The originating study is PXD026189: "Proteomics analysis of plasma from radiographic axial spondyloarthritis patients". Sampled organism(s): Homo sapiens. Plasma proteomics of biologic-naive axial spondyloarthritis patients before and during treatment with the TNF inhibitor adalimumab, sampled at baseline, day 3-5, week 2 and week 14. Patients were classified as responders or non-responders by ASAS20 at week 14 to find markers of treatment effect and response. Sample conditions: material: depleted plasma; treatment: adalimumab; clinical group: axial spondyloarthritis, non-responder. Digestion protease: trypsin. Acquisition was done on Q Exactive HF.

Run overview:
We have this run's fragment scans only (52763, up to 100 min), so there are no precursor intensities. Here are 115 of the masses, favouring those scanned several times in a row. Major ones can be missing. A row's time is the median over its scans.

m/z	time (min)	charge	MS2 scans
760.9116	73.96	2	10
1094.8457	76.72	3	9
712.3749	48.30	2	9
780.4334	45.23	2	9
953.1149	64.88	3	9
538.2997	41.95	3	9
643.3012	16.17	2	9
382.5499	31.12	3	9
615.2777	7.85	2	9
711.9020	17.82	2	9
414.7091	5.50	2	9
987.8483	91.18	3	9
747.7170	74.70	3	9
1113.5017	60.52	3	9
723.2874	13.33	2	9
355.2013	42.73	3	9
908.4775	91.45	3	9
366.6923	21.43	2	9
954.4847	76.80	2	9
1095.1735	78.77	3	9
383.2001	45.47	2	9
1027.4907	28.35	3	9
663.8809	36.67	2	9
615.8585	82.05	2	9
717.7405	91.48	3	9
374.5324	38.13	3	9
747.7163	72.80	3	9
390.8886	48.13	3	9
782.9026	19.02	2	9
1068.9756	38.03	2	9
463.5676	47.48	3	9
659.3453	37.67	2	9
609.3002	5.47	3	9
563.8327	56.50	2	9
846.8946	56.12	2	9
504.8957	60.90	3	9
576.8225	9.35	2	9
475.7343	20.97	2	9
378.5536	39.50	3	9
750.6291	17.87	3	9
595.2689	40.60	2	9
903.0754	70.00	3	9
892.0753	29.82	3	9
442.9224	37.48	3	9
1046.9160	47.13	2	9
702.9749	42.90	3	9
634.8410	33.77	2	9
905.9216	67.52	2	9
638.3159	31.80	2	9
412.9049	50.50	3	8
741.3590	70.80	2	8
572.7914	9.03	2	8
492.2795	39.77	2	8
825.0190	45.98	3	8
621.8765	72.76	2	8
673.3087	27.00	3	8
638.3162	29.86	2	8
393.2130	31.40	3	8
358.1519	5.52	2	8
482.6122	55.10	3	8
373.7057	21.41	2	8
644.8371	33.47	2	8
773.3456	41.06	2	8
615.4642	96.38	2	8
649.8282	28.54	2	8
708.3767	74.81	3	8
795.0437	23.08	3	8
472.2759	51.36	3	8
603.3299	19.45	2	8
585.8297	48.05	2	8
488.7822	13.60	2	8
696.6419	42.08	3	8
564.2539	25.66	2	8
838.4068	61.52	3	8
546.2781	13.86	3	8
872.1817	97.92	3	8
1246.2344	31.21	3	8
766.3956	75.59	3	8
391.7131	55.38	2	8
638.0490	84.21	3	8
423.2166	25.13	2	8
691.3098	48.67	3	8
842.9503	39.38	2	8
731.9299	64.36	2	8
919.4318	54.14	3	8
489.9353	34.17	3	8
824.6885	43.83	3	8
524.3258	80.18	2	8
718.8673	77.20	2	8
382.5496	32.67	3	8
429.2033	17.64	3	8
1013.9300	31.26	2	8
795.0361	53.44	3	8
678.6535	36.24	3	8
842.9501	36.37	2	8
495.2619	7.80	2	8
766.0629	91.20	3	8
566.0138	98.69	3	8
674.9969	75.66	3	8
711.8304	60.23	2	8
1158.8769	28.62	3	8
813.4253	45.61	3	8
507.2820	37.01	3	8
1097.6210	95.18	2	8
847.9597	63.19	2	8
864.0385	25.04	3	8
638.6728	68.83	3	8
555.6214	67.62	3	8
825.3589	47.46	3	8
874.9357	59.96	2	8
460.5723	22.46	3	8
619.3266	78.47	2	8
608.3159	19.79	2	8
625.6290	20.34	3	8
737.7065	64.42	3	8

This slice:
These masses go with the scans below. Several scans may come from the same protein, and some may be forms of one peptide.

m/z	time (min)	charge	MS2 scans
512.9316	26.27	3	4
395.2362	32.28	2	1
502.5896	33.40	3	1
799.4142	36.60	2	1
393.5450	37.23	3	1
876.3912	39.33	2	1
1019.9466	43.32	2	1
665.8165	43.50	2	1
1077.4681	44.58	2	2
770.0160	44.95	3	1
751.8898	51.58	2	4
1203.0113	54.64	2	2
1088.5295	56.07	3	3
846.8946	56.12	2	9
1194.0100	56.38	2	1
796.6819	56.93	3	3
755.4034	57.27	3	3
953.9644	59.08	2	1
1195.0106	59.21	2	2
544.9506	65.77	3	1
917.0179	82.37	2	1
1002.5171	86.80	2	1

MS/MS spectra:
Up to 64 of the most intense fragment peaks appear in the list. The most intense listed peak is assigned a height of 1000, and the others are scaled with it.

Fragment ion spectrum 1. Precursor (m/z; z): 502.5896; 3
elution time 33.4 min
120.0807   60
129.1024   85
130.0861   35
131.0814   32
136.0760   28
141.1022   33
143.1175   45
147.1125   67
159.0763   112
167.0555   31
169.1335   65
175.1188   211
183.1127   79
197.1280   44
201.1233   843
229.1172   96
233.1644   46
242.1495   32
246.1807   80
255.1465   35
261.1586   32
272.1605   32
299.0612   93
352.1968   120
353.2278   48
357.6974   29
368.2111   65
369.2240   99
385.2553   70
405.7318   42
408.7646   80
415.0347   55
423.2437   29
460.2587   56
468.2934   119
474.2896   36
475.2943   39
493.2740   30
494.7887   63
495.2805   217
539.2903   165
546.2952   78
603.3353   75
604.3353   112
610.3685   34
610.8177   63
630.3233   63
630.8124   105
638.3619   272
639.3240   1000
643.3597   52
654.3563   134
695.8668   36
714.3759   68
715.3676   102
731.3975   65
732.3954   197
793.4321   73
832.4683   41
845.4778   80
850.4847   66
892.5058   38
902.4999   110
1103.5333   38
Plausible peptides:
1) DLGQ[+0.9840]C[+57.0215]DRFKPIR (very strong)
Source protein: Apolipoprotein B-100 (APOB, P04114)
Fragment annotation: 175.1188 -> y1, 385.2553 -> y3, 408.7646 -> y6^2+, 546.2952 -> y8^2+, 610.8177 -> y9^2+, 639.3240 -> y10^2+, 695.8668 -> y11^2+, 229.1172 -> b2, 630.3233 -> y10-H2O^2+, 630.8124 -> y10-NH3^2+, 201.1233 -> a2, 120.0807 -> F immonium

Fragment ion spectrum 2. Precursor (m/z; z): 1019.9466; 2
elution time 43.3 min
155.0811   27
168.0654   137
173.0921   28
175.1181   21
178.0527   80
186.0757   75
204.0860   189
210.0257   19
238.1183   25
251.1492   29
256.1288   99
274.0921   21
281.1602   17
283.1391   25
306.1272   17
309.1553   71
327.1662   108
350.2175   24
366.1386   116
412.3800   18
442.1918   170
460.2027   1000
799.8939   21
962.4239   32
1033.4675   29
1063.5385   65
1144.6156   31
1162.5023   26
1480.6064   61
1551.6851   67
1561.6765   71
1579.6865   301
Plausible peptides:
1) KYTYNYEAESSSGVPGTAD (strong)
Source protein: Apolipoprotein B-100 (APOB, P04114)
Fragment annotation: 306.1272 -> y3, 460.2027 -> y5, 962.4239 -> b7, 1033.4675 -> b8, 1162.5023 -> b9, 1480.6064 -> b13, 1579.6865 -> b14, 442.1918 -> y5-H2O, 1561.6765 -> b14-H2O, 1551.6851 -> a14, 155.0811 -> internal PG, 173.0921 -> internal TA, 238.1183 -> internal PGT-H2O, 256.1288 -> internal PGT, 327.1662 -> internal PGTA

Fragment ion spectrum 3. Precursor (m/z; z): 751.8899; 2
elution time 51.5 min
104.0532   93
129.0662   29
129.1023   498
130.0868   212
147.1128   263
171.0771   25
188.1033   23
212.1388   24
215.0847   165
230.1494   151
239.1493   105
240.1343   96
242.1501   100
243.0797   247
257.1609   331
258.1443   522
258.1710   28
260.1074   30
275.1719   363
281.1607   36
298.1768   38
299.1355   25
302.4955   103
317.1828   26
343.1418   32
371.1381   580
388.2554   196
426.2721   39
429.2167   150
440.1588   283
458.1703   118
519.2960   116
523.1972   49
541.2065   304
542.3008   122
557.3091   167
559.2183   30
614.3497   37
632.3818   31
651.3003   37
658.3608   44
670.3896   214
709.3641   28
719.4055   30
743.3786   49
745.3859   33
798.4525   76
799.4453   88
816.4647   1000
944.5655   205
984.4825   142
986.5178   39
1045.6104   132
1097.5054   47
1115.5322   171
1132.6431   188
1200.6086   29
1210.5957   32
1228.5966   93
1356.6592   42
Plausible peptides:
1) C[+39.9949]VQSTKPSLMIQK (moderate)
Source protein: Apolipoprotein B-100 (APOB, P04114), if the peptide is right
Fragment annotation: 147.1128 -> y1, 275.1719 -> y2, 388.2554 -> y3, 519.2960 -> y4, 632.3818 -> y5, 719.4055 -> y6, 816.4647 -> y7, 944.5655 -> y8, 1045.6104 -> y9, 1132.6431 -> y10, 243.0797 -> b2, 371.1381 -> b3, 458.1703 -> b4, 559.2183 -> b5, 984.4825 -> b9, 1115.5322 -> b10, 1228.5966 -> b11, 1356.6592 -> b12, 129.1023 -> y1-H2O, 130.0868 -> y1-NH3, 257.1609 -> y2-H2O, 258.1443 -> y2-NH3, 798.4525 -> y7-H2O, 799.4453 -> y7-NH3, 440.1588 -> b4-H2O, 541.2065 -> b5-H2O, 1097.5054 -> b10-H2O, 1210.5957 -> b11-H2O, 215.0847 -> a2, 343.1418 -> a3, 1200.6086 -> a11, 743.3786 -> precursor-NH3^2+, 212.1388 -> internal TK-H2O, 230.1494 -> internal TK, 242.1501 -> internal IQ, 298.1768 -> internal PSL, 317.1828 -> internal STK, 426.2721 -> internal KPSL, 429.2167 -> internal PSLM, 542.3008 -> internal PSLMI, 104.0532 -> M immonium

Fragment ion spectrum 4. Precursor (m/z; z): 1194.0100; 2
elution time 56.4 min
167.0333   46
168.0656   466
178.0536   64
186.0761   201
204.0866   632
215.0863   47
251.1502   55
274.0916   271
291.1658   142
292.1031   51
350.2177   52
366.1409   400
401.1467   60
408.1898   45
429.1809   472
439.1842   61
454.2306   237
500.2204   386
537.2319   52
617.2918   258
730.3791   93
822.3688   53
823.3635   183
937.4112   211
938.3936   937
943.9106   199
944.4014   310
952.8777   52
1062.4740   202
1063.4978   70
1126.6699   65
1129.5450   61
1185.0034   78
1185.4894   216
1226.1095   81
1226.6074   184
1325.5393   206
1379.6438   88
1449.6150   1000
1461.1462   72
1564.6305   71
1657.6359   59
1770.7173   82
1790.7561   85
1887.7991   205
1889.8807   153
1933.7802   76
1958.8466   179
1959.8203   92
Plausible peptides:
1) M[+15.9949]LADAPPQ[-17.0265]DPSC[+57.0215]C[+57.0215]SGALYYGSK (very weak)
Source protein: Inter-alpha-trypsin inhibitor heavy chain H2 (ITIH2, P19823), if the peptide is right
Fragment annotation: 291.1658 -> y3, 454.2306 -> y4, 617.2918 -> y5, 730.3791 -> y6, 1449.6150 -> y13, 1564.6305 -> y14, 823.3635 -> b8, 938.3936 -> b9, 1657.6359 -> b16, 1770.7173 -> b17, 1933.7802 -> b18, 429.1809 -> b4-H2O, 500.2204 -> b5-H2O, 1185.0034 -> precursor-H2O^2+, 1185.4894 -> precursor-NH3^2+

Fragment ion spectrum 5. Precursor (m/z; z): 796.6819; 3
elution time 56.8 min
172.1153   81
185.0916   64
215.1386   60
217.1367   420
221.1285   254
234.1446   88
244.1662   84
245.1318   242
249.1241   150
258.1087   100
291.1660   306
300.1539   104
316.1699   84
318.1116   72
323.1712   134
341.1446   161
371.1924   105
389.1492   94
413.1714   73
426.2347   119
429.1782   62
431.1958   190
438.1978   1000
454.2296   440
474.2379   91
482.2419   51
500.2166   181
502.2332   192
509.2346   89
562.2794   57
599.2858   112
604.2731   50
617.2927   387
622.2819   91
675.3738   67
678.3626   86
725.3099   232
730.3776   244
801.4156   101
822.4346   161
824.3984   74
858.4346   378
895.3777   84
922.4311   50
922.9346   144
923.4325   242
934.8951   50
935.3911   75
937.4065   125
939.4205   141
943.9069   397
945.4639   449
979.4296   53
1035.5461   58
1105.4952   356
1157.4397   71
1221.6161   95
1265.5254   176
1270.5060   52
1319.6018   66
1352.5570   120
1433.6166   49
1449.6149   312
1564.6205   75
Plausible peptides:
1) MLADAPPQDPSC[+57.0215]C[+57.0215]SGALYYGSK (very strong)
Source protein: Inter-alpha-trypsin inhibitor heavy chain H2 (ITIH2, P19823)
Fragment annotation: 234.1446 -> y2, 291.1660 -> y3, 454.2296 -> y4, 617.2927 -> y5, 730.3776 -> y6, 801.4156 -> y7, 858.4346 -> y8, 945.4639 -> y9, 1105.4952 -> y10, 1265.5254 -> y11, 1352.5570 -> y12, 1449.6149 -> y13, 725.3099 -> y13^2+, 895.3777 -> y16^2+, 943.9069 -> y17^2+, 979.4296 -> y18^2+, 245.1318 -> b2, 316.1699 -> b3, 431.1958 -> b4, 502.2332 -> b5, 599.2858 -> b6, 824.3984 -> b8, 939.4205 -> b9, 934.8951 -> y17-H2O^2+, 935.3911 -> y17-NH3^2+, 217.1367 -> a2, 474.2379 -> a5, 185.0916 -> internal PS, 258.1087 -> internal ADA, 300.1539 -> internal LAD, 323.1712 -> internal PPQ, 341.1446 -> internal PQD, 438.1978 -> internal PPQD, 622.2819 -> internal PPQDPS
Likely co-fragmented peptide: LEQGENVFLQATDK (2+), giving 371.1924 -> b3, 562.2794 -> y5, 822.4346 -> y7, 1035.5461 -> y9, 1221.6161 -> y11

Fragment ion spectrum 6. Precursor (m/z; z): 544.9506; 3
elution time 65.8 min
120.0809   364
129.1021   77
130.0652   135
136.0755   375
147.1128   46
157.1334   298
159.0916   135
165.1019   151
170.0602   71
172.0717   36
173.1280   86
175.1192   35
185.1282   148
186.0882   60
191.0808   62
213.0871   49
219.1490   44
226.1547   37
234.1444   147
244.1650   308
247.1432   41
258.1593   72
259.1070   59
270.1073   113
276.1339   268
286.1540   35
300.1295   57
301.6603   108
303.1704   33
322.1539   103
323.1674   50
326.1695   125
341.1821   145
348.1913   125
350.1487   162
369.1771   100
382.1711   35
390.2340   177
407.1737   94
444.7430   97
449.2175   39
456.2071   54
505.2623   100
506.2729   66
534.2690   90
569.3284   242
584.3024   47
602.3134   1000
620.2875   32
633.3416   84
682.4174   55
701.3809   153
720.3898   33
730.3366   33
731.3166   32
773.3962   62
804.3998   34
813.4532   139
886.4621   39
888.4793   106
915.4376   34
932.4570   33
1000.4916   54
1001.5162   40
Plausible peptides:
1) ALYWVNGQVPDGVSK (very strong)
Source protein: Apolipoprotein B-100 (APOB, P04114)
Fragment annotation: 147.1128 -> y1, 234.1444 -> y2, 390.2340 -> y4, 505.2623 -> y5, 602.3134 -> y6, 301.6603 -> y6^2+, 701.3809 -> y7, 886.4621 -> y9, 185.1282 -> b2, 348.1913 -> b3, 534.2690 -> b4, 633.3416 -> b5, 804.3998 -> b7, 932.4570 -> b8, 129.1021 -> y1-H2O, 584.3024 -> y6-H2O, 915.4376 -> b8-NH3, 157.1334 -> a2, 506.2729 -> a4, 172.0717 -> internal NG, 186.0882 -> internal GQ, 213.0871 -> internal PD, 258.1593 -> internal WV-CO, 270.1073 -> internal PDG, 286.1540 -> internal WV, 300.1295 -> internal NGQ, 322.1539 -> internal YW-CO, 350.1487 -> internal YW, 369.1771 -> internal VPDG, 449.2175 -> internal YWV, 456.2071 -> internal PDGVS, 136.0755 -> Y immonium, 159.0916 -> W immonium

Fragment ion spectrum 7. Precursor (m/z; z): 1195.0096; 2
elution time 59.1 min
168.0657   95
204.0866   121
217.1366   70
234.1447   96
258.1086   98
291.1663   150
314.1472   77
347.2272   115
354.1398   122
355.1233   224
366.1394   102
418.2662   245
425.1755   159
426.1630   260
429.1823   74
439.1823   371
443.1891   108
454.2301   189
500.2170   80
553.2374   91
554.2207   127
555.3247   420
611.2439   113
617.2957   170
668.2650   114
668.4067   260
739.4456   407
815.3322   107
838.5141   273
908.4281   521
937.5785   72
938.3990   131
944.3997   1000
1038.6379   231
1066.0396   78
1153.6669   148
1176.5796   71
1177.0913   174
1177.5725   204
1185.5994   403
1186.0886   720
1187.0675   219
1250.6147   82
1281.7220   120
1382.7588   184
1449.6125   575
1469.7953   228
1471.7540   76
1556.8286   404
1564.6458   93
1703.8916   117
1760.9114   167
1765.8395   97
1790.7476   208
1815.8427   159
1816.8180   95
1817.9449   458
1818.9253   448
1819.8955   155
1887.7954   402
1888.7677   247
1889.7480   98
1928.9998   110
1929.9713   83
Against scan 5, this peptide measures about 0.98 Da heavier. Recurring here: scan 5's y2, y3, y4, y5 and y13. Shifted by that mass, divided by the ion's charge: scan 5's y17^2+ to 944.3997.
Plausible peptides:
1) MLADAPPQ[+0.9840]DPSC[+57.0215]C[+57.0215]SGALYYGSK (strong)
Source protein: Inter-alpha-trypsin inhibitor heavy chain H2 (ITIH2, P19823)
Fragment annotation: 234.1447 -> y2, 291.1663 -> y3, 454.2301 -> y4, 617.2957 -> y5, 1449.6125 -> y13, 1564.6458 -> y14, 1790.7476 -> y16, 1887.7954 -> y17, 944.3997 -> y17^2+, 668.2650 -> y12-NH3^2+, 217.1366 -> a2, 258.1086 -> internal ADA, 439.1823 -> internal PPQ[+0.9840]D

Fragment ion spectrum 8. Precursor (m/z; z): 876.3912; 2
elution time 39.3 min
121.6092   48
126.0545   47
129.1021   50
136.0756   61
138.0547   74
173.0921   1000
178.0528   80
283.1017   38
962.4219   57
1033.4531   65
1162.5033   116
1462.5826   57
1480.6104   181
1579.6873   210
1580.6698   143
Relative to scan 2, the neutral mass is about 287.11 Da lighter. The peaks in common include scan 2's b7, b8, b9, b13 and b14. Moved by the same mass: that scan's y5 to 173.0921 (y2 here).
Plausible peptides:
1) KYTYNYEAESSSGVPG (strong)
Source protein: Apolipoprotein B-100 (APOB, P04114)
Fragment annotation: 173.0921 -> y2, 962.4219 -> b7, 1033.4531 -> b8, 1162.5033 -> b9, 1480.6104 -> b13, 1579.6873 -> b14, 136.0756 -> Y immonium

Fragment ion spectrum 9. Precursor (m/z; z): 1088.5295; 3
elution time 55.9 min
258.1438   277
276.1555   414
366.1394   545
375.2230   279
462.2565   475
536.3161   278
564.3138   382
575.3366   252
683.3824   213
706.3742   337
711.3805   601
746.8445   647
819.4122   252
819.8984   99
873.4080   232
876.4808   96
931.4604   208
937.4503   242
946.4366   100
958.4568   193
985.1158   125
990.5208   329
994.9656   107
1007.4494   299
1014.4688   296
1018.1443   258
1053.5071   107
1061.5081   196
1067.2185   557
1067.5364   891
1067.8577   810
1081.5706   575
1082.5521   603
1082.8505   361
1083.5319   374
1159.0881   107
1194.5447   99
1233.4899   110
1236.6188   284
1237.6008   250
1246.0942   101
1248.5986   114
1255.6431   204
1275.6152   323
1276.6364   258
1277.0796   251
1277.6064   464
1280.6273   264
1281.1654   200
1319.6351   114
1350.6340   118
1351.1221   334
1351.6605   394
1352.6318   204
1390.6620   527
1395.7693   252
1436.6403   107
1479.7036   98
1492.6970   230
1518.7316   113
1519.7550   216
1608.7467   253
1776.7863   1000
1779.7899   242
Plausible peptides:
1) VLVDHFGYTKDDKHEQDM[+15.9949]VNGIMLSVEK (very strong)
Source protein: Apolipoprotein B-100 (APOB, P04114)
Fragment annotation: 276.1555 -> y2, 375.2230 -> y3, 462.2565 -> y4, 575.3366 -> y5, 706.3742 -> y6, 876.4808 -> y8, 990.5208 -> y9, 1236.6188 -> y11, 1351.6605 -> y12, 1479.7036 -> y13, 1608.7467 -> y14, 873.4080 -> y15^2+, 937.4503 -> y16^2+, 994.9656 -> y17^2+, 1248.5986 -> y21^2+, 1277.0796 -> y22^2+, 1350.6340 -> y23^2+, 564.3138 -> b5, 711.3805 -> b6, 931.4604 -> b8, 1275.6152 -> b11, 1390.6620 -> b12, 1518.7316 -> b13, 1014.4688 -> b17^2+, 1194.5447 -> b20^2+, 258.1438 -> y2-H2O, 819.4122 -> b14-H2O^2+, 819.8984 -> b14-NH3^2+, 1436.6403 -> b25-NH3^2+, 536.3161 -> a5, 683.3824 -> a6, 1082.8505 -> precursor-NH3^3+

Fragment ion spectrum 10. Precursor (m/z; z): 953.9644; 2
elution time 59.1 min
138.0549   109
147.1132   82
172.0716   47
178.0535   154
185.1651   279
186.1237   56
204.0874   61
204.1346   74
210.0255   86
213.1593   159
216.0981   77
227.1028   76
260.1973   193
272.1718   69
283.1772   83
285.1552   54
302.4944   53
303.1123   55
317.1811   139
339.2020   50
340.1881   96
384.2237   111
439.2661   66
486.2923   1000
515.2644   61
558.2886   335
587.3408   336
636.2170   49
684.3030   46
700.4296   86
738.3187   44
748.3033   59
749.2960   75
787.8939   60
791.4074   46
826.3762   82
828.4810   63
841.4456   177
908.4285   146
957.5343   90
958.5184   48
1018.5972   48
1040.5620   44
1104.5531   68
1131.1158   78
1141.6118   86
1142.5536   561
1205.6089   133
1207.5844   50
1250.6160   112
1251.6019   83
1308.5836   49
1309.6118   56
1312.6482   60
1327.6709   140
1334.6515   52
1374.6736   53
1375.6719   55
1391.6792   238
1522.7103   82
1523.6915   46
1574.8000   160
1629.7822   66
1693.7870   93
Plausible peptides:
1) VIGNMGQ[+0.9840]TM[+15.9949]EQLTPELK at M+1 (strong)
Source protein: Apolipoprotein B-100 (APOB, P04114)
Fragment annotation: 147.1132 -> y1, 260.1973 -> y2, 486.2923 -> y4, 587.3408 -> y5, 700.4296 -> y6, 828.4810 -> y7, 957.5343 -> y8, 1104.5531 -> y9, 1205.6089 -> y10, 1334.6515 -> y11, 1391.6792 -> y12, 1522.7103 -> y13, 1693.7870 -> y15, 213.1593 -> b2, 384.2237 -> b4, 515.2644 -> b5, 1040.5620 -> y9-CH4SO, 1141.6118 -> y10-CH4SO, 1327.6709 -> y12-CH4SO, 1629.7822 -> y15-CH4SO, 684.3030 -> b7-NH3, 185.1651 -> a2, 172.0716 -> internal GN, 227.1028 -> internal PE, 285.1552 -> internal IGN, 303.1123 -> internal GNM, 340.1881 -> internal PEL

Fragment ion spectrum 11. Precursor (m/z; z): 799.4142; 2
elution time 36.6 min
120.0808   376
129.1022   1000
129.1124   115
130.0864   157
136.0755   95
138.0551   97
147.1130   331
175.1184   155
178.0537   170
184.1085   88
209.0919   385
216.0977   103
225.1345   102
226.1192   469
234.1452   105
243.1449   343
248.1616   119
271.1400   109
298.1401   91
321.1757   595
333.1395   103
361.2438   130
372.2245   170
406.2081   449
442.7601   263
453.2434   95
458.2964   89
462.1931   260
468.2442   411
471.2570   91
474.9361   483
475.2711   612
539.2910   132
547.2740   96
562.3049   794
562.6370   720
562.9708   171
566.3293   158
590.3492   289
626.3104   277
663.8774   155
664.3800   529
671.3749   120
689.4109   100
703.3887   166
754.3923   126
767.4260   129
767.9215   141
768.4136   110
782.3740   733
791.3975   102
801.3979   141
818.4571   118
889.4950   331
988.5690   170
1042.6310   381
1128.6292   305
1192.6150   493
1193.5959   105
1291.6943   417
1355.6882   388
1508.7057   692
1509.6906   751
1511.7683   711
Plausible peptides:
1) NKYGM[+15.9949]VAQ[+0.9840]VTQTLK (very strong)
Source protein: Apolipoprotein B-100 (APOB, P04114)
Fragment annotation: 147.1130 -> y1, 361.2438 -> y3, 590.3492 -> y5, 689.4109 -> y6, 818.4571 -> y7, 889.4950 -> y8, 988.5690 -> y9, 1192.6150 -> y11, 1355.6882 -> y12, 243.1449 -> b2, 406.2081 -> b3, 129.1022 -> y1-H2O, 130.0864 -> y1-NH3, 1128.6292 -> y11-CH4SO, 1291.6943 -> y12-CH4SO, 225.1345 -> b2-H2O, 226.1192 -> b2-NH3, 136.0755 -> Y immonium

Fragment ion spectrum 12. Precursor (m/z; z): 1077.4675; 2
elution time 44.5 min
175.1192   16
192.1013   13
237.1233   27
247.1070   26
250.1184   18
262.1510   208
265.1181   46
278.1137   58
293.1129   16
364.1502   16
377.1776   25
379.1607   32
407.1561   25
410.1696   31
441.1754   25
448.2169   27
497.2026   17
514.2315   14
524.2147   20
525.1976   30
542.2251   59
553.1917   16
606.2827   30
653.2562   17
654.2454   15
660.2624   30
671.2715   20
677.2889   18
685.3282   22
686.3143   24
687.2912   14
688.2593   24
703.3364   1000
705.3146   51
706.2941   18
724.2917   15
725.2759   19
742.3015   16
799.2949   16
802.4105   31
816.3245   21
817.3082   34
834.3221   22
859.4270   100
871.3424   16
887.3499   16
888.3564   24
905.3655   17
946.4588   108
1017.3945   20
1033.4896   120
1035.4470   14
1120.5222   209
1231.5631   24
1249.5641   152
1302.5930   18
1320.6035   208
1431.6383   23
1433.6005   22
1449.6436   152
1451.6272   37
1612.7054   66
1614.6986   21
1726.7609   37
Plausible peptides:
1) YTYNYEAESSSGVPGTADSR (very strong)
Source protein: Apolipoprotein B-100 (APOB, P04114)
Fragment annotation: 175.1192 -> y1, 262.1510 -> y2, 377.1776 -> y3, 448.2169 -> y4, 606.2827 -> y6, 703.3364 -> y7, 802.4105 -> y8, 859.4270 -> y9, 946.4588 -> y10, 1033.4896 -> y11, 1120.5222 -> y12, 1249.5641 -> y13, 1320.6035 -> y14, 1449.6436 -> y15, 1612.7054 -> y16, 1726.7609 -> y17, 265.1181 -> b2, 542.2251 -> b4, 834.3221 -> b6, 905.3655 -> b7, 685.3282 -> y7-H2O, 686.3143 -> y7-NH3, 1231.5631 -> y13-H2O, 1302.5930 -> y14-H2O, 1431.6383 -> y15-H2O, 247.1070 -> b2-H2O, 410.1696 -> b3-H2O, 524.2147 -> b4-H2O, 525.1976 -> b4-NH3, 688.2593 -> b5-NH3, 816.3245 -> b6-H2O, 817.3082 -> b6-NH3, 887.3499 -> b7-H2O, 237.1233 -> a2, 514.2315 -> a4, 250.1184 -> internal YN-CO, 278.1137 -> internal YN, 293.1129 -> internal YE, 364.1502 -> internal YEA, 379.1607 -> internal TYN, 407.1561 -> internal NYE, 441.1754 -> internal YNY

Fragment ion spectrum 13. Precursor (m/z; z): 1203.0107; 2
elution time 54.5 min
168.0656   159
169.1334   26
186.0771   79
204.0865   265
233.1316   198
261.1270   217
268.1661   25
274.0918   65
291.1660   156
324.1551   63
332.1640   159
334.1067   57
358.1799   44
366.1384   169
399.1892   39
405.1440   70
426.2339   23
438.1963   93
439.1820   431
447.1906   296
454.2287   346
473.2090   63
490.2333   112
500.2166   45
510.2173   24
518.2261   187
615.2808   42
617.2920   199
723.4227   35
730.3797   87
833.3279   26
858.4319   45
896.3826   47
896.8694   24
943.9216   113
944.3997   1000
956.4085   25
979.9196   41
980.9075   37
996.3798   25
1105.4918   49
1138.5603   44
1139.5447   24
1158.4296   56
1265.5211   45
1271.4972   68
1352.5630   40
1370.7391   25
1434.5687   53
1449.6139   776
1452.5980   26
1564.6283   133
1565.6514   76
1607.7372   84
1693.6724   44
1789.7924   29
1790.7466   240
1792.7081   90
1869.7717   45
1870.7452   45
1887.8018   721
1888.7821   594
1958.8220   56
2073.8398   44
Relative to scan 7, this peptide measures about 16.00 Da heavier. Shared peaks include scan 7's y3, y4, y5, y13, y14, y16, y17 and y17^2+.
Plausible peptides:
1) M[+15.9949]LADAPPQ[+0.9840]DPSC[+57.0215]C[+57.0215]SGALYYGSK (very strong)
Source protein: Inter-alpha-trypsin inhibitor heavy chain H2 (ITIH2, P19823)
Fragment annotation: 291.1660 -> y3, 454.2287 -> y4, 617.2920 -> y5, 730.3797 -> y6, 858.4319 -> y8, 1105.4918 -> y10, 1265.5211 -> y11, 1352.5630 -> y12, 1449.6139 -> y13, 1564.6283 -> y14, 1693.6724 -> y15, 1790.7466 -> y16, 1887.8018 -> y17, 944.3997 -> y17^2+, 1958.8220 -> y18, 979.9196 -> y18^2+, 2073.8398 -> y19, 261.1270 -> b2, 332.1640 -> b3, 447.1906 -> b4, 518.2261 -> b5, 615.2808 -> b6, 956.4085 -> b9, 1869.7717 -> y17-H2O, 1870.7452 -> y17-NH3, 268.1661 -> b3-CH4SO, 500.2166 -> b5-H2O, 233.1316 -> a2, 490.2333 -> a5, 324.1551 -> internal PPQ[+0.9840], 439.1820 -> internal PPQ[+0.9840]D

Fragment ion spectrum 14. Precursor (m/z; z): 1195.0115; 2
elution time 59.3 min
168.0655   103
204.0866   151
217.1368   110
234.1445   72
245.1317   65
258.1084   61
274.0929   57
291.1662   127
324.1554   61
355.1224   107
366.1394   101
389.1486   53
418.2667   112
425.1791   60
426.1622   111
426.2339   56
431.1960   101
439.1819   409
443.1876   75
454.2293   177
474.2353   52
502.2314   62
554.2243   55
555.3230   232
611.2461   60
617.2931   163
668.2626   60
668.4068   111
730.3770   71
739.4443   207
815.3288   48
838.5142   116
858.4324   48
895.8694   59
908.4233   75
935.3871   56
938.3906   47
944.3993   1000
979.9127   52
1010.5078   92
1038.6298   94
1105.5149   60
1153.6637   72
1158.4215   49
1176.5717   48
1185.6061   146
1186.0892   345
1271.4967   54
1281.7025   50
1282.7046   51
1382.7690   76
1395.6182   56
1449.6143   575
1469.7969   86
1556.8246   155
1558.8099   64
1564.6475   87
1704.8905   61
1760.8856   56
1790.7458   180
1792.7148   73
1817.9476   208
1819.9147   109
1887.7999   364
The same precursor as scan 7 and at about the same time. Recurring here: that scan's y3, y4, y5, y13, y14, y16, y17 and y17^2+.
Plausible peptides:
1) MLADAPPQ[+0.9840]DPSC[+57.0215]C[+57.0215]SGALYYGSK (very strong)
Source protein: Inter-alpha-trypsin inhibitor heavy chain H2 (ITIH2, P19823)
Fragment annotation: 234.1445 -> y2, 291.1662 -> y3, 454.2293 -> y4, 617.2931 -> y5, 730.3770 -> y6, 858.4324 -> y8, 1449.6143 -> y13, 1564.6475 -> y14, 1790.7458 -> y16, 895.8694 -> y16^2+, 1887.7999 -> y17, 944.3993 -> y17^2+, 979.9127 -> y18^2+, 245.1317 -> b2, 431.1960 -> b4, 502.2314 -> b5, 935.3871 -> y17-H2O^2+, 217.1368 -> a2, 474.2353 -> a5, 258.1084 -> internal ADA, 324.1554 -> internal PPQ[+0.9840], 439.1819 -> internal PPQ[+0.9840]D

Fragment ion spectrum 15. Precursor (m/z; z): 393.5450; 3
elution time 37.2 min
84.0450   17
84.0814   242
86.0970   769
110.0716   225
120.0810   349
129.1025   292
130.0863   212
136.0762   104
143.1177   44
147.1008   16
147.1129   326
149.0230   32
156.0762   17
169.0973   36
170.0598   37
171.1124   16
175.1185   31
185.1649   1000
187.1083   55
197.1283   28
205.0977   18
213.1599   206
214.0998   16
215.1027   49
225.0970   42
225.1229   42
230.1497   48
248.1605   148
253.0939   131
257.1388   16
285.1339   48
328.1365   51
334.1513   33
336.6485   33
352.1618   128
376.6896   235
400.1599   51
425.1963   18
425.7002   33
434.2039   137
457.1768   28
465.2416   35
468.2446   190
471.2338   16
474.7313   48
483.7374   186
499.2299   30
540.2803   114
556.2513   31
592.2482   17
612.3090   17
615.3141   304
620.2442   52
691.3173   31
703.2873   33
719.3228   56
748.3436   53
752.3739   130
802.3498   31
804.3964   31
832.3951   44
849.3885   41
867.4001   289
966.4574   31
Plausible peptides:
1) VLVDHFGYTK (very strong)
Source protein: Apolipoprotein B-100 (APOB, P04114)
Fragment annotation: 147.1129 -> y1, 248.1605 -> y2, 468.2446 -> y4, 615.3141 -> y5, 752.3739 -> y6, 376.6896 -> y6^2+, 867.4001 -> y7, 434.2039 -> y7^2+, 483.7374 -> y8^2+, 540.2803 -> y9^2+, 213.1599 -> b2, 129.1025 -> y1-H2O, 130.0863 -> y1-NH3, 230.1497 -> y2-H2O, 849.3885 -> y7-H2O, 425.1963 -> y7-H2O^2+, 474.7313 -> y8-H2O^2+, 185.1649 -> a2, 187.1083 -> internal VD-CO, 205.0977 -> internal FG, 215.1027 -> internal VD, 225.0970 -> internal DH-CO, 253.0939 -> internal DH, 257.1388 -> internal HF-CO, 285.1339 -> internal HF, 352.1618 -> internal VDH, 400.1599 -> internal DHF, 499.2299 -> internal VDHF, 84.0814 -> K-NH3 immonium, 86.0970 -> L/I immonium, 110.0716 -> H immonium, 120.0810 -> F immonium, 136.0762 -> Y immonium

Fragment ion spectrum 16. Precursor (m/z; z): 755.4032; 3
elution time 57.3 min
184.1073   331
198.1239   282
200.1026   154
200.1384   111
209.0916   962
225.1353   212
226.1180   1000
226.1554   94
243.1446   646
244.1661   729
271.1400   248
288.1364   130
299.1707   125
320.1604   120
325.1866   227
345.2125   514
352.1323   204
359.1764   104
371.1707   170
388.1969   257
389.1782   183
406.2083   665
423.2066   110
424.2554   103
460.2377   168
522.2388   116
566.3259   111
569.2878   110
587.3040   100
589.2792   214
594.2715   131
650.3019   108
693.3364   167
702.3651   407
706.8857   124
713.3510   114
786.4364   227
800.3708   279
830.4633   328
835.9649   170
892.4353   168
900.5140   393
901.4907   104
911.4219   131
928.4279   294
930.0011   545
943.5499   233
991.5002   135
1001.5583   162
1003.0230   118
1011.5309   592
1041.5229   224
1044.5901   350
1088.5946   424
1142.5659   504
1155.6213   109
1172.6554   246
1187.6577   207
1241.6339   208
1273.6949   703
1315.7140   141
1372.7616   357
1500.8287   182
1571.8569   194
Plausible peptides:
1) NKYGMVAQVTQTLKLEDTPK (very strong)
Source protein: Apolipoprotein B-100 (APOB, P04114)
Fragment annotation: 244.1661 -> y2, 345.2125 -> y3, 460.2377 -> y4, 589.2792 -> y5, 702.3651 -> y6, 830.4633 -> y7, 943.5499 -> y8, 1044.5901 -> y9, 1172.6554 -> y10, 1273.6949 -> y11, 1372.7616 -> y12, 1500.8287 -> y13, 1571.8569 -> y14, 786.4364 -> y14^2+, 835.9649 -> y15^2+, 901.4907 -> y16^2+, 930.0011 -> y17^2+, 1011.5309 -> y18^2+, 243.1446 -> b2, 406.2083 -> b3, 594.2715 -> b5, 693.3364 -> b6, 892.4353 -> b8, 991.5002 -> b9, 226.1554 -> y2-H2O, 1155.6213 -> y10-NH3, 1003.0230 -> y18-NH3^2+, 225.1353 -> b2-H2O, 226.1180 -> b2-NH3, 388.1969 -> b3-H2O, 389.1782 -> b3-NH3, 200.1026 -> internal AQ, 288.1364 -> internal GMV, 299.1707 -> internal VAQ, 352.1323 -> internal YGM, 359.1764 -> internal GMVA

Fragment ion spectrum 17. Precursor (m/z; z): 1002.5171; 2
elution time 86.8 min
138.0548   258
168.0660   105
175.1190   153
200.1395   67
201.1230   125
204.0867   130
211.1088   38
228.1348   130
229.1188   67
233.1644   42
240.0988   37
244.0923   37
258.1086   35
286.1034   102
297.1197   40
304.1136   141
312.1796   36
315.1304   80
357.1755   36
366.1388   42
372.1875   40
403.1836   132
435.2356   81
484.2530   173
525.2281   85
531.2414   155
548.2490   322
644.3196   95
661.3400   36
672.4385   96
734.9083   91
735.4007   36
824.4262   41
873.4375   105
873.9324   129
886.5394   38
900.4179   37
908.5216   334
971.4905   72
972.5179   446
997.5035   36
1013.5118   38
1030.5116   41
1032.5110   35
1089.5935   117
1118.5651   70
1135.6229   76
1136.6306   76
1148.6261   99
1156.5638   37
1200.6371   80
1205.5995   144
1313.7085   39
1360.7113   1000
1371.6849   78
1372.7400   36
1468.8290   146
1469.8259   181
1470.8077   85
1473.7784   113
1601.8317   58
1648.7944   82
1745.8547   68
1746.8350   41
Plausible peptides:
1) SSEVQIPDFDVDLGTILR (strong)
Source protein: Apolipoprotein B-100 (APOB, P04114)
Fragment annotation: 175.1190 -> y1, 672.4385 -> y6, 886.5394 -> y8, 1148.6261 -> y10, 1360.7113 -> y12, 1473.7784 -> y13, 1601.8317 -> y14, 304.1136 -> b3, 403.1836 -> b4, 531.2414 -> b5, 644.3196 -> b6, 286.1034 -> b3-H2O, 357.1755 -> internal EVQ

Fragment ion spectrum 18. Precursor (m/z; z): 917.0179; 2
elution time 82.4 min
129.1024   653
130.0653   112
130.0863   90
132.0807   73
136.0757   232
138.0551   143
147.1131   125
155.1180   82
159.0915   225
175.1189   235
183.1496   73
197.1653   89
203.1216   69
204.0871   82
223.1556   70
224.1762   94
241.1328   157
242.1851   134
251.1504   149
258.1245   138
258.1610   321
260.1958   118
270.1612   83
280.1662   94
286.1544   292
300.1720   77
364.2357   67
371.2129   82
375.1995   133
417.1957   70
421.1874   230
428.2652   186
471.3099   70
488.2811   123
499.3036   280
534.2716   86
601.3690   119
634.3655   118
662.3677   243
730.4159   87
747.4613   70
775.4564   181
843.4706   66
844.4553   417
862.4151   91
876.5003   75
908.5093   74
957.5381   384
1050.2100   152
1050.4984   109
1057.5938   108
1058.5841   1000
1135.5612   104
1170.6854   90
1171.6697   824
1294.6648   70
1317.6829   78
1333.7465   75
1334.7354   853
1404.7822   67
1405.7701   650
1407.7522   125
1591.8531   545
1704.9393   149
Plausible peptides:
1) KLWAYLTINQ[+0.9840]LLAER (strong)
Source protein: Inter-alpha-trypsin inhibitor heavy chain H2 (ITIH2, P19823)
Fragment annotation: 175.1189 -> y1, 375.1995 -> y3, 488.2811 -> y4, 601.3690 -> y5, 730.4159 -> y6, 844.4553 -> y7, 957.5381 -> y8, 1058.5841 -> y9, 1171.6697 -> y10, 1334.7354 -> y11, 1405.7701 -> y12, 1591.8531 -> y13, 1704.9393 -> y14, 242.1851 -> b2, 428.2652 -> b3, 499.3036 -> b4, 662.3677 -> b5, 775.4564 -> b6, 876.5003 -> b7, 286.1544 -> y2-H2O, 224.1762 -> b2-H2O, 471.3099 -> a4, 747.4613 -> a6, 908.5093 -> precursor-NH3^2+, 258.1245 -> internal WA, 300.1720 -> internal LW, 421.1874 -> internal WAY, 534.2716 -> internal LWAY, 136.0757 -> Y immonium, 159.0915 -> W immonium

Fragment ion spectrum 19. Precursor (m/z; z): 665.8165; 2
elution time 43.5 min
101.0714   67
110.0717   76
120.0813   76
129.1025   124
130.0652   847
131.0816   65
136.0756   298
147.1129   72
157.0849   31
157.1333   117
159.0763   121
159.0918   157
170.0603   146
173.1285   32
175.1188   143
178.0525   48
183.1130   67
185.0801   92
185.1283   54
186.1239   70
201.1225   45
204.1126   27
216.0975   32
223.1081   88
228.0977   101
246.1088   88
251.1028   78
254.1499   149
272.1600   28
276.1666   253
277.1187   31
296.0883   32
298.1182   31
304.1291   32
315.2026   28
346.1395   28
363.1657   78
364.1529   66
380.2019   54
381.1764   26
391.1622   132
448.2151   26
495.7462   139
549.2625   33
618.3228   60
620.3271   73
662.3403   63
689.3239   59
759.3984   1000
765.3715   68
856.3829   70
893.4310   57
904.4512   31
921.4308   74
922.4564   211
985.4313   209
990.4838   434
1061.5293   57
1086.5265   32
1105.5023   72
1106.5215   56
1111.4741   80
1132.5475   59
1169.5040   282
Plausible peptides:
1) SASYYPLTGDTR (very strong)
Source protein: Apolipoprotein B-100 (APOB, P04114)
Fragment annotation: 175.1188 -> y1, 276.1666 -> y2, 448.2151 -> y4, 549.2625 -> y5, 662.3403 -> y6, 759.3984 -> y7, 380.2019 -> y7^2+, 922.4564 -> y8, 159.0763 -> b2, 246.1088 -> b3, 904.4512 -> y8-H2O, 228.0977 -> b3-H2O, 391.1622 -> b4-H2O, 131.0816 -> a2, 254.1499 -> internal LTG-H2O, 272.1600 -> internal LTG, 136.0756 -> Y immonium

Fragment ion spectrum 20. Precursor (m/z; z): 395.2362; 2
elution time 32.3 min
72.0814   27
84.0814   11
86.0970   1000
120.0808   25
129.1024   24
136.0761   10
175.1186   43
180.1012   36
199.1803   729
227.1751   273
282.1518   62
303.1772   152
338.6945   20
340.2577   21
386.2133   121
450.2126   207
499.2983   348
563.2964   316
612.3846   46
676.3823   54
Plausible peptides:
1) LLLM[+15.9949]GAR (very strong)
Source protein: Apolipoprotein B-100 (APOB, P04114)
Fragment annotation: 175.1186 -> y1, 303.1772 -> y3, 450.2126 -> y4, 563.2964 -> y5, 282.1518 -> y5^2+, 676.3823 -> y6, 338.6945 -> y6^2+, 227.1751 -> b2, 340.2577 -> b3, 386.2133 -> y4-CH4SO, 499.2983 -> y5-CH4SO, 612.3846 -> y6-CH4SO, 199.1803 -> a2, 86.0970 -> L/I immonium

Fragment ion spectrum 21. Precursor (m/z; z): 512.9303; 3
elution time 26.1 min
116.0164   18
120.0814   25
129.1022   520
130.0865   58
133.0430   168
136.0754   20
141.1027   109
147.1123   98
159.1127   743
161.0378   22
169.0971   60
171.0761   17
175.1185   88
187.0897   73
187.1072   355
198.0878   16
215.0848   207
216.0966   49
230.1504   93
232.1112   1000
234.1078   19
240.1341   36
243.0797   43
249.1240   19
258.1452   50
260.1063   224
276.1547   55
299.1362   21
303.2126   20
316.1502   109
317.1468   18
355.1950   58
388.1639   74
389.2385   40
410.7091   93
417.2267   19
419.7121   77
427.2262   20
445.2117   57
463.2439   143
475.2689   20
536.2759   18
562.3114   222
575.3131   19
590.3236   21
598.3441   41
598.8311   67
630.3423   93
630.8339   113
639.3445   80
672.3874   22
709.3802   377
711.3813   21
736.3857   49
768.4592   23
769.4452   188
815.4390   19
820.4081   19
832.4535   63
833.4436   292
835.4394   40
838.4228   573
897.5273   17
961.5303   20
Plausible peptides:
1) C[+57.0215]VQSTKPSLM[+15.9949]IQ[+0.9840]K (very strong)
Source protein: Apolipoprotein B-100 (APOB, P04114)
Fragment annotation: 147.1123 -> y1, 276.1547 -> y2, 389.2385 -> y3, 536.2759 -> y4, 736.3857 -> y6, 833.4436 -> y7, 417.2267 -> y7^2+, 961.5303 -> y8, 575.3131 -> y10^2+, 639.3445 -> y11^2+, 260.1063 -> b2, 388.1639 -> b3, 129.1022 -> y1-H2O, 130.0865 -> y1-NH3, 258.1452 -> y2-H2O, 672.3874 -> y6-CH4SO, 769.4452 -> y7-CH4SO, 815.4390 -> y7-H2O, 630.3423 -> y11-H2O^2+, 630.8339 -> y11-NH3^2+, 133.0430 -> a1, 232.1112 -> a2, 299.1362 -> internal QST-H2O, 317.1468 -> internal QST, 445.2117 -> internal PSLM[+15.9949]

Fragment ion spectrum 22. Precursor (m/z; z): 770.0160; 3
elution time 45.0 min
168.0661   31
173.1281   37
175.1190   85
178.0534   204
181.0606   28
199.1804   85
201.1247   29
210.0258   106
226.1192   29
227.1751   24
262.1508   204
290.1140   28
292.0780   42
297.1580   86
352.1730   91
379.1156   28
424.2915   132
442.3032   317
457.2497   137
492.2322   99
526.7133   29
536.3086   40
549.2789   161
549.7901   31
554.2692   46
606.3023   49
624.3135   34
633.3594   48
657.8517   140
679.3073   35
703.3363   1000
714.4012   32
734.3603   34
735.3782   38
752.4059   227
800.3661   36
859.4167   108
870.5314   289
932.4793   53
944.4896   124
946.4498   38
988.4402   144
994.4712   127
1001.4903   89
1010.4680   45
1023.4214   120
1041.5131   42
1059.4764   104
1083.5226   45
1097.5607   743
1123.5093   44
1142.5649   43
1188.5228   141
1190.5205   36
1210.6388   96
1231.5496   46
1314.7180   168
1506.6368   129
Plausible peptides: no reliable match

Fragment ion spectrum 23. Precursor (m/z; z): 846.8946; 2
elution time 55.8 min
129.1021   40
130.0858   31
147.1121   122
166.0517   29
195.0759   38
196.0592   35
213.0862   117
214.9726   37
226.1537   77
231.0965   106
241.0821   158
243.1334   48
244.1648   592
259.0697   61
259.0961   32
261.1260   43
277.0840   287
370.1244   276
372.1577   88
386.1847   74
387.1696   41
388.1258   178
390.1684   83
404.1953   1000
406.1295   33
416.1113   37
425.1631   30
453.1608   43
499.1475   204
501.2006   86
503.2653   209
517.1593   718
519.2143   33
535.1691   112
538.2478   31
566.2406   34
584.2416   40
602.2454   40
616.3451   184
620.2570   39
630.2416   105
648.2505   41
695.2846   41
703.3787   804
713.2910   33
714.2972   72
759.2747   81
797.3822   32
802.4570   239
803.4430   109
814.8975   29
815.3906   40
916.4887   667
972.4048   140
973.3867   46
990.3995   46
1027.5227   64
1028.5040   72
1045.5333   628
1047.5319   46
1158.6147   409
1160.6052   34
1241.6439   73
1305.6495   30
Plausible peptides:
1) EEEM[+15.9949]LENVSLVC[+57.0215]PK (very strong)
Source protein: Apolipoprotein B-100 (APOB, P04114)
Fragment annotation: 147.1121 -> y1, 244.1648 -> y2, 404.1953 -> y3, 503.2653 -> y4, 616.3451 -> y5, 703.3787 -> y6, 916.4887 -> y8, 1045.5333 -> y9, 1158.6147 -> y10, 1305.6495 -> y11, 535.1691 -> b4, 648.2505 -> b5, 990.3995 -> b8, 129.1021 -> y1-H2O, 130.0858 -> y1-NH3, 226.1537 -> y2-H2O, 386.1847 -> y3-H2O, 387.1696 -> y3-NH3, 1027.5227 -> y9-H2O, 1028.5040 -> y9-NH3, 1241.6439 -> y11-CH4SO, 241.0821 -> b2-H2O, 370.1244 -> b3-H2O, 517.1593 -> b4-H2O, 630.2416 -> b5-H2O, 972.4048 -> b8-H2O, 973.3867 -> b8-NH3, 231.0965 -> a2, 620.2570 -> a5, 814.8975 -> precursor-CH4SO^2+, 243.1334 -> internal LE, 261.1260 -> internal M[+15.9949]L, 277.0840 -> internal EM[+15.9949], 372.1577 -> internal EM[+15.9949]L-H2O, 390.1684 -> internal EM[+15.9949]L, 406.1295 -> internal EEM[+15.9949], 519.2143 -> internal EEM[+15.9949]L

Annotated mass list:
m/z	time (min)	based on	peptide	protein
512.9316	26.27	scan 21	C[+57.0215]VQSTKPSLM[+15.9949]IQ[+0.9840]K	APOB
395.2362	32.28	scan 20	LLLM[+15.9949]GAR	APOB
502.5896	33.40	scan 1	DLGQ[+0.9840]C[+57.0215]DRFKPIR	APOB
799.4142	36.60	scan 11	NKYGM[+15.9949]VAQ[+0.9840]VTQTLK	APOB
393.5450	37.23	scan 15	VLVDHFGYTK	APOB
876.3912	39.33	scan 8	KYTYNYEAESSSGVPG	APOB
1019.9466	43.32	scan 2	KYTYNYEAESSSGVPGTAD	APOB
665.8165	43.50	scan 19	SASYYPLTGDTR	APOB
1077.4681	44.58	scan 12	YTYNYEAESSSGVPGTADSR	APOB
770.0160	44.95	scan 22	unlabelled	-
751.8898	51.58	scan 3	C[+39.9949]VQSTKPSLMIQK (uncertain)	APOB, if the peptide is right
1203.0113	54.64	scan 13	M[+15.9949]LADAPPQ[+0.9840]DPSC[+57.0215]C[+57.0215]SGALYYGSK	ITIH2
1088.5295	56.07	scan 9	VLVDHFGYTKDDKHEQDM[+15.9949]VNGIMLSVEK	APOB
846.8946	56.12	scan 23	EEEM[+15.9949]LENVSLVC[+57.0215]PK	APOB
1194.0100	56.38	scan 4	M[+15.9949]LADAPPQ[-17.0265]DPSC[+57.0215]C[+57.0215]SGALYYGSK (only a guess)	ITIH2, if the peptide is right
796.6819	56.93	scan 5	MLADAPPQDPSC[+57.0215]C[+57.0215]SGALYYGSK	ITIH2
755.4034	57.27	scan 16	NKYGMVAQVTQTLKLEDTPK	APOB
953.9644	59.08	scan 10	VIGNMGQ[+0.9840]TM[+15.9949]EQLTPELK at M+1	APOB
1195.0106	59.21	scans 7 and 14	MLADAPPQ[+0.9840]DPSC[+57.0215]C[+57.0215]SGALYYGSK	ITIH2
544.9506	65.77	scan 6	ALYWVNGQVPDGVSK	APOB
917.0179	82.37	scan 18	KLWAYLTINQ[+0.9840]LLAER	ITIH2
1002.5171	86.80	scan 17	SSEVQIPDFDVDLGTILR	APOB

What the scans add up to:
- Scans 1, 2, 6, 8, 9, 10, 11, 12, 15, 16, 17, 19, 20, 21 and 23: 15 peptides of Apolipoprotein B-100 (APOB, P04114). These scans cover residues 28-41, 51-71, 208-219, 274-293, 491-507, 513-525, 718-760, 798-804, 989-1000 and 1061-1078 of its 4563 residues. Scan 3 may belong here too.
- Scans 5, 7, 13, 14 and 18: 2 peptides of Inter-alpha-trypsin inhibitor heavy chain H2 (ITIH2, P19823). These scans cover residues 582-596 and 639-660 of its 946 residues. Scan 4 may belong here too.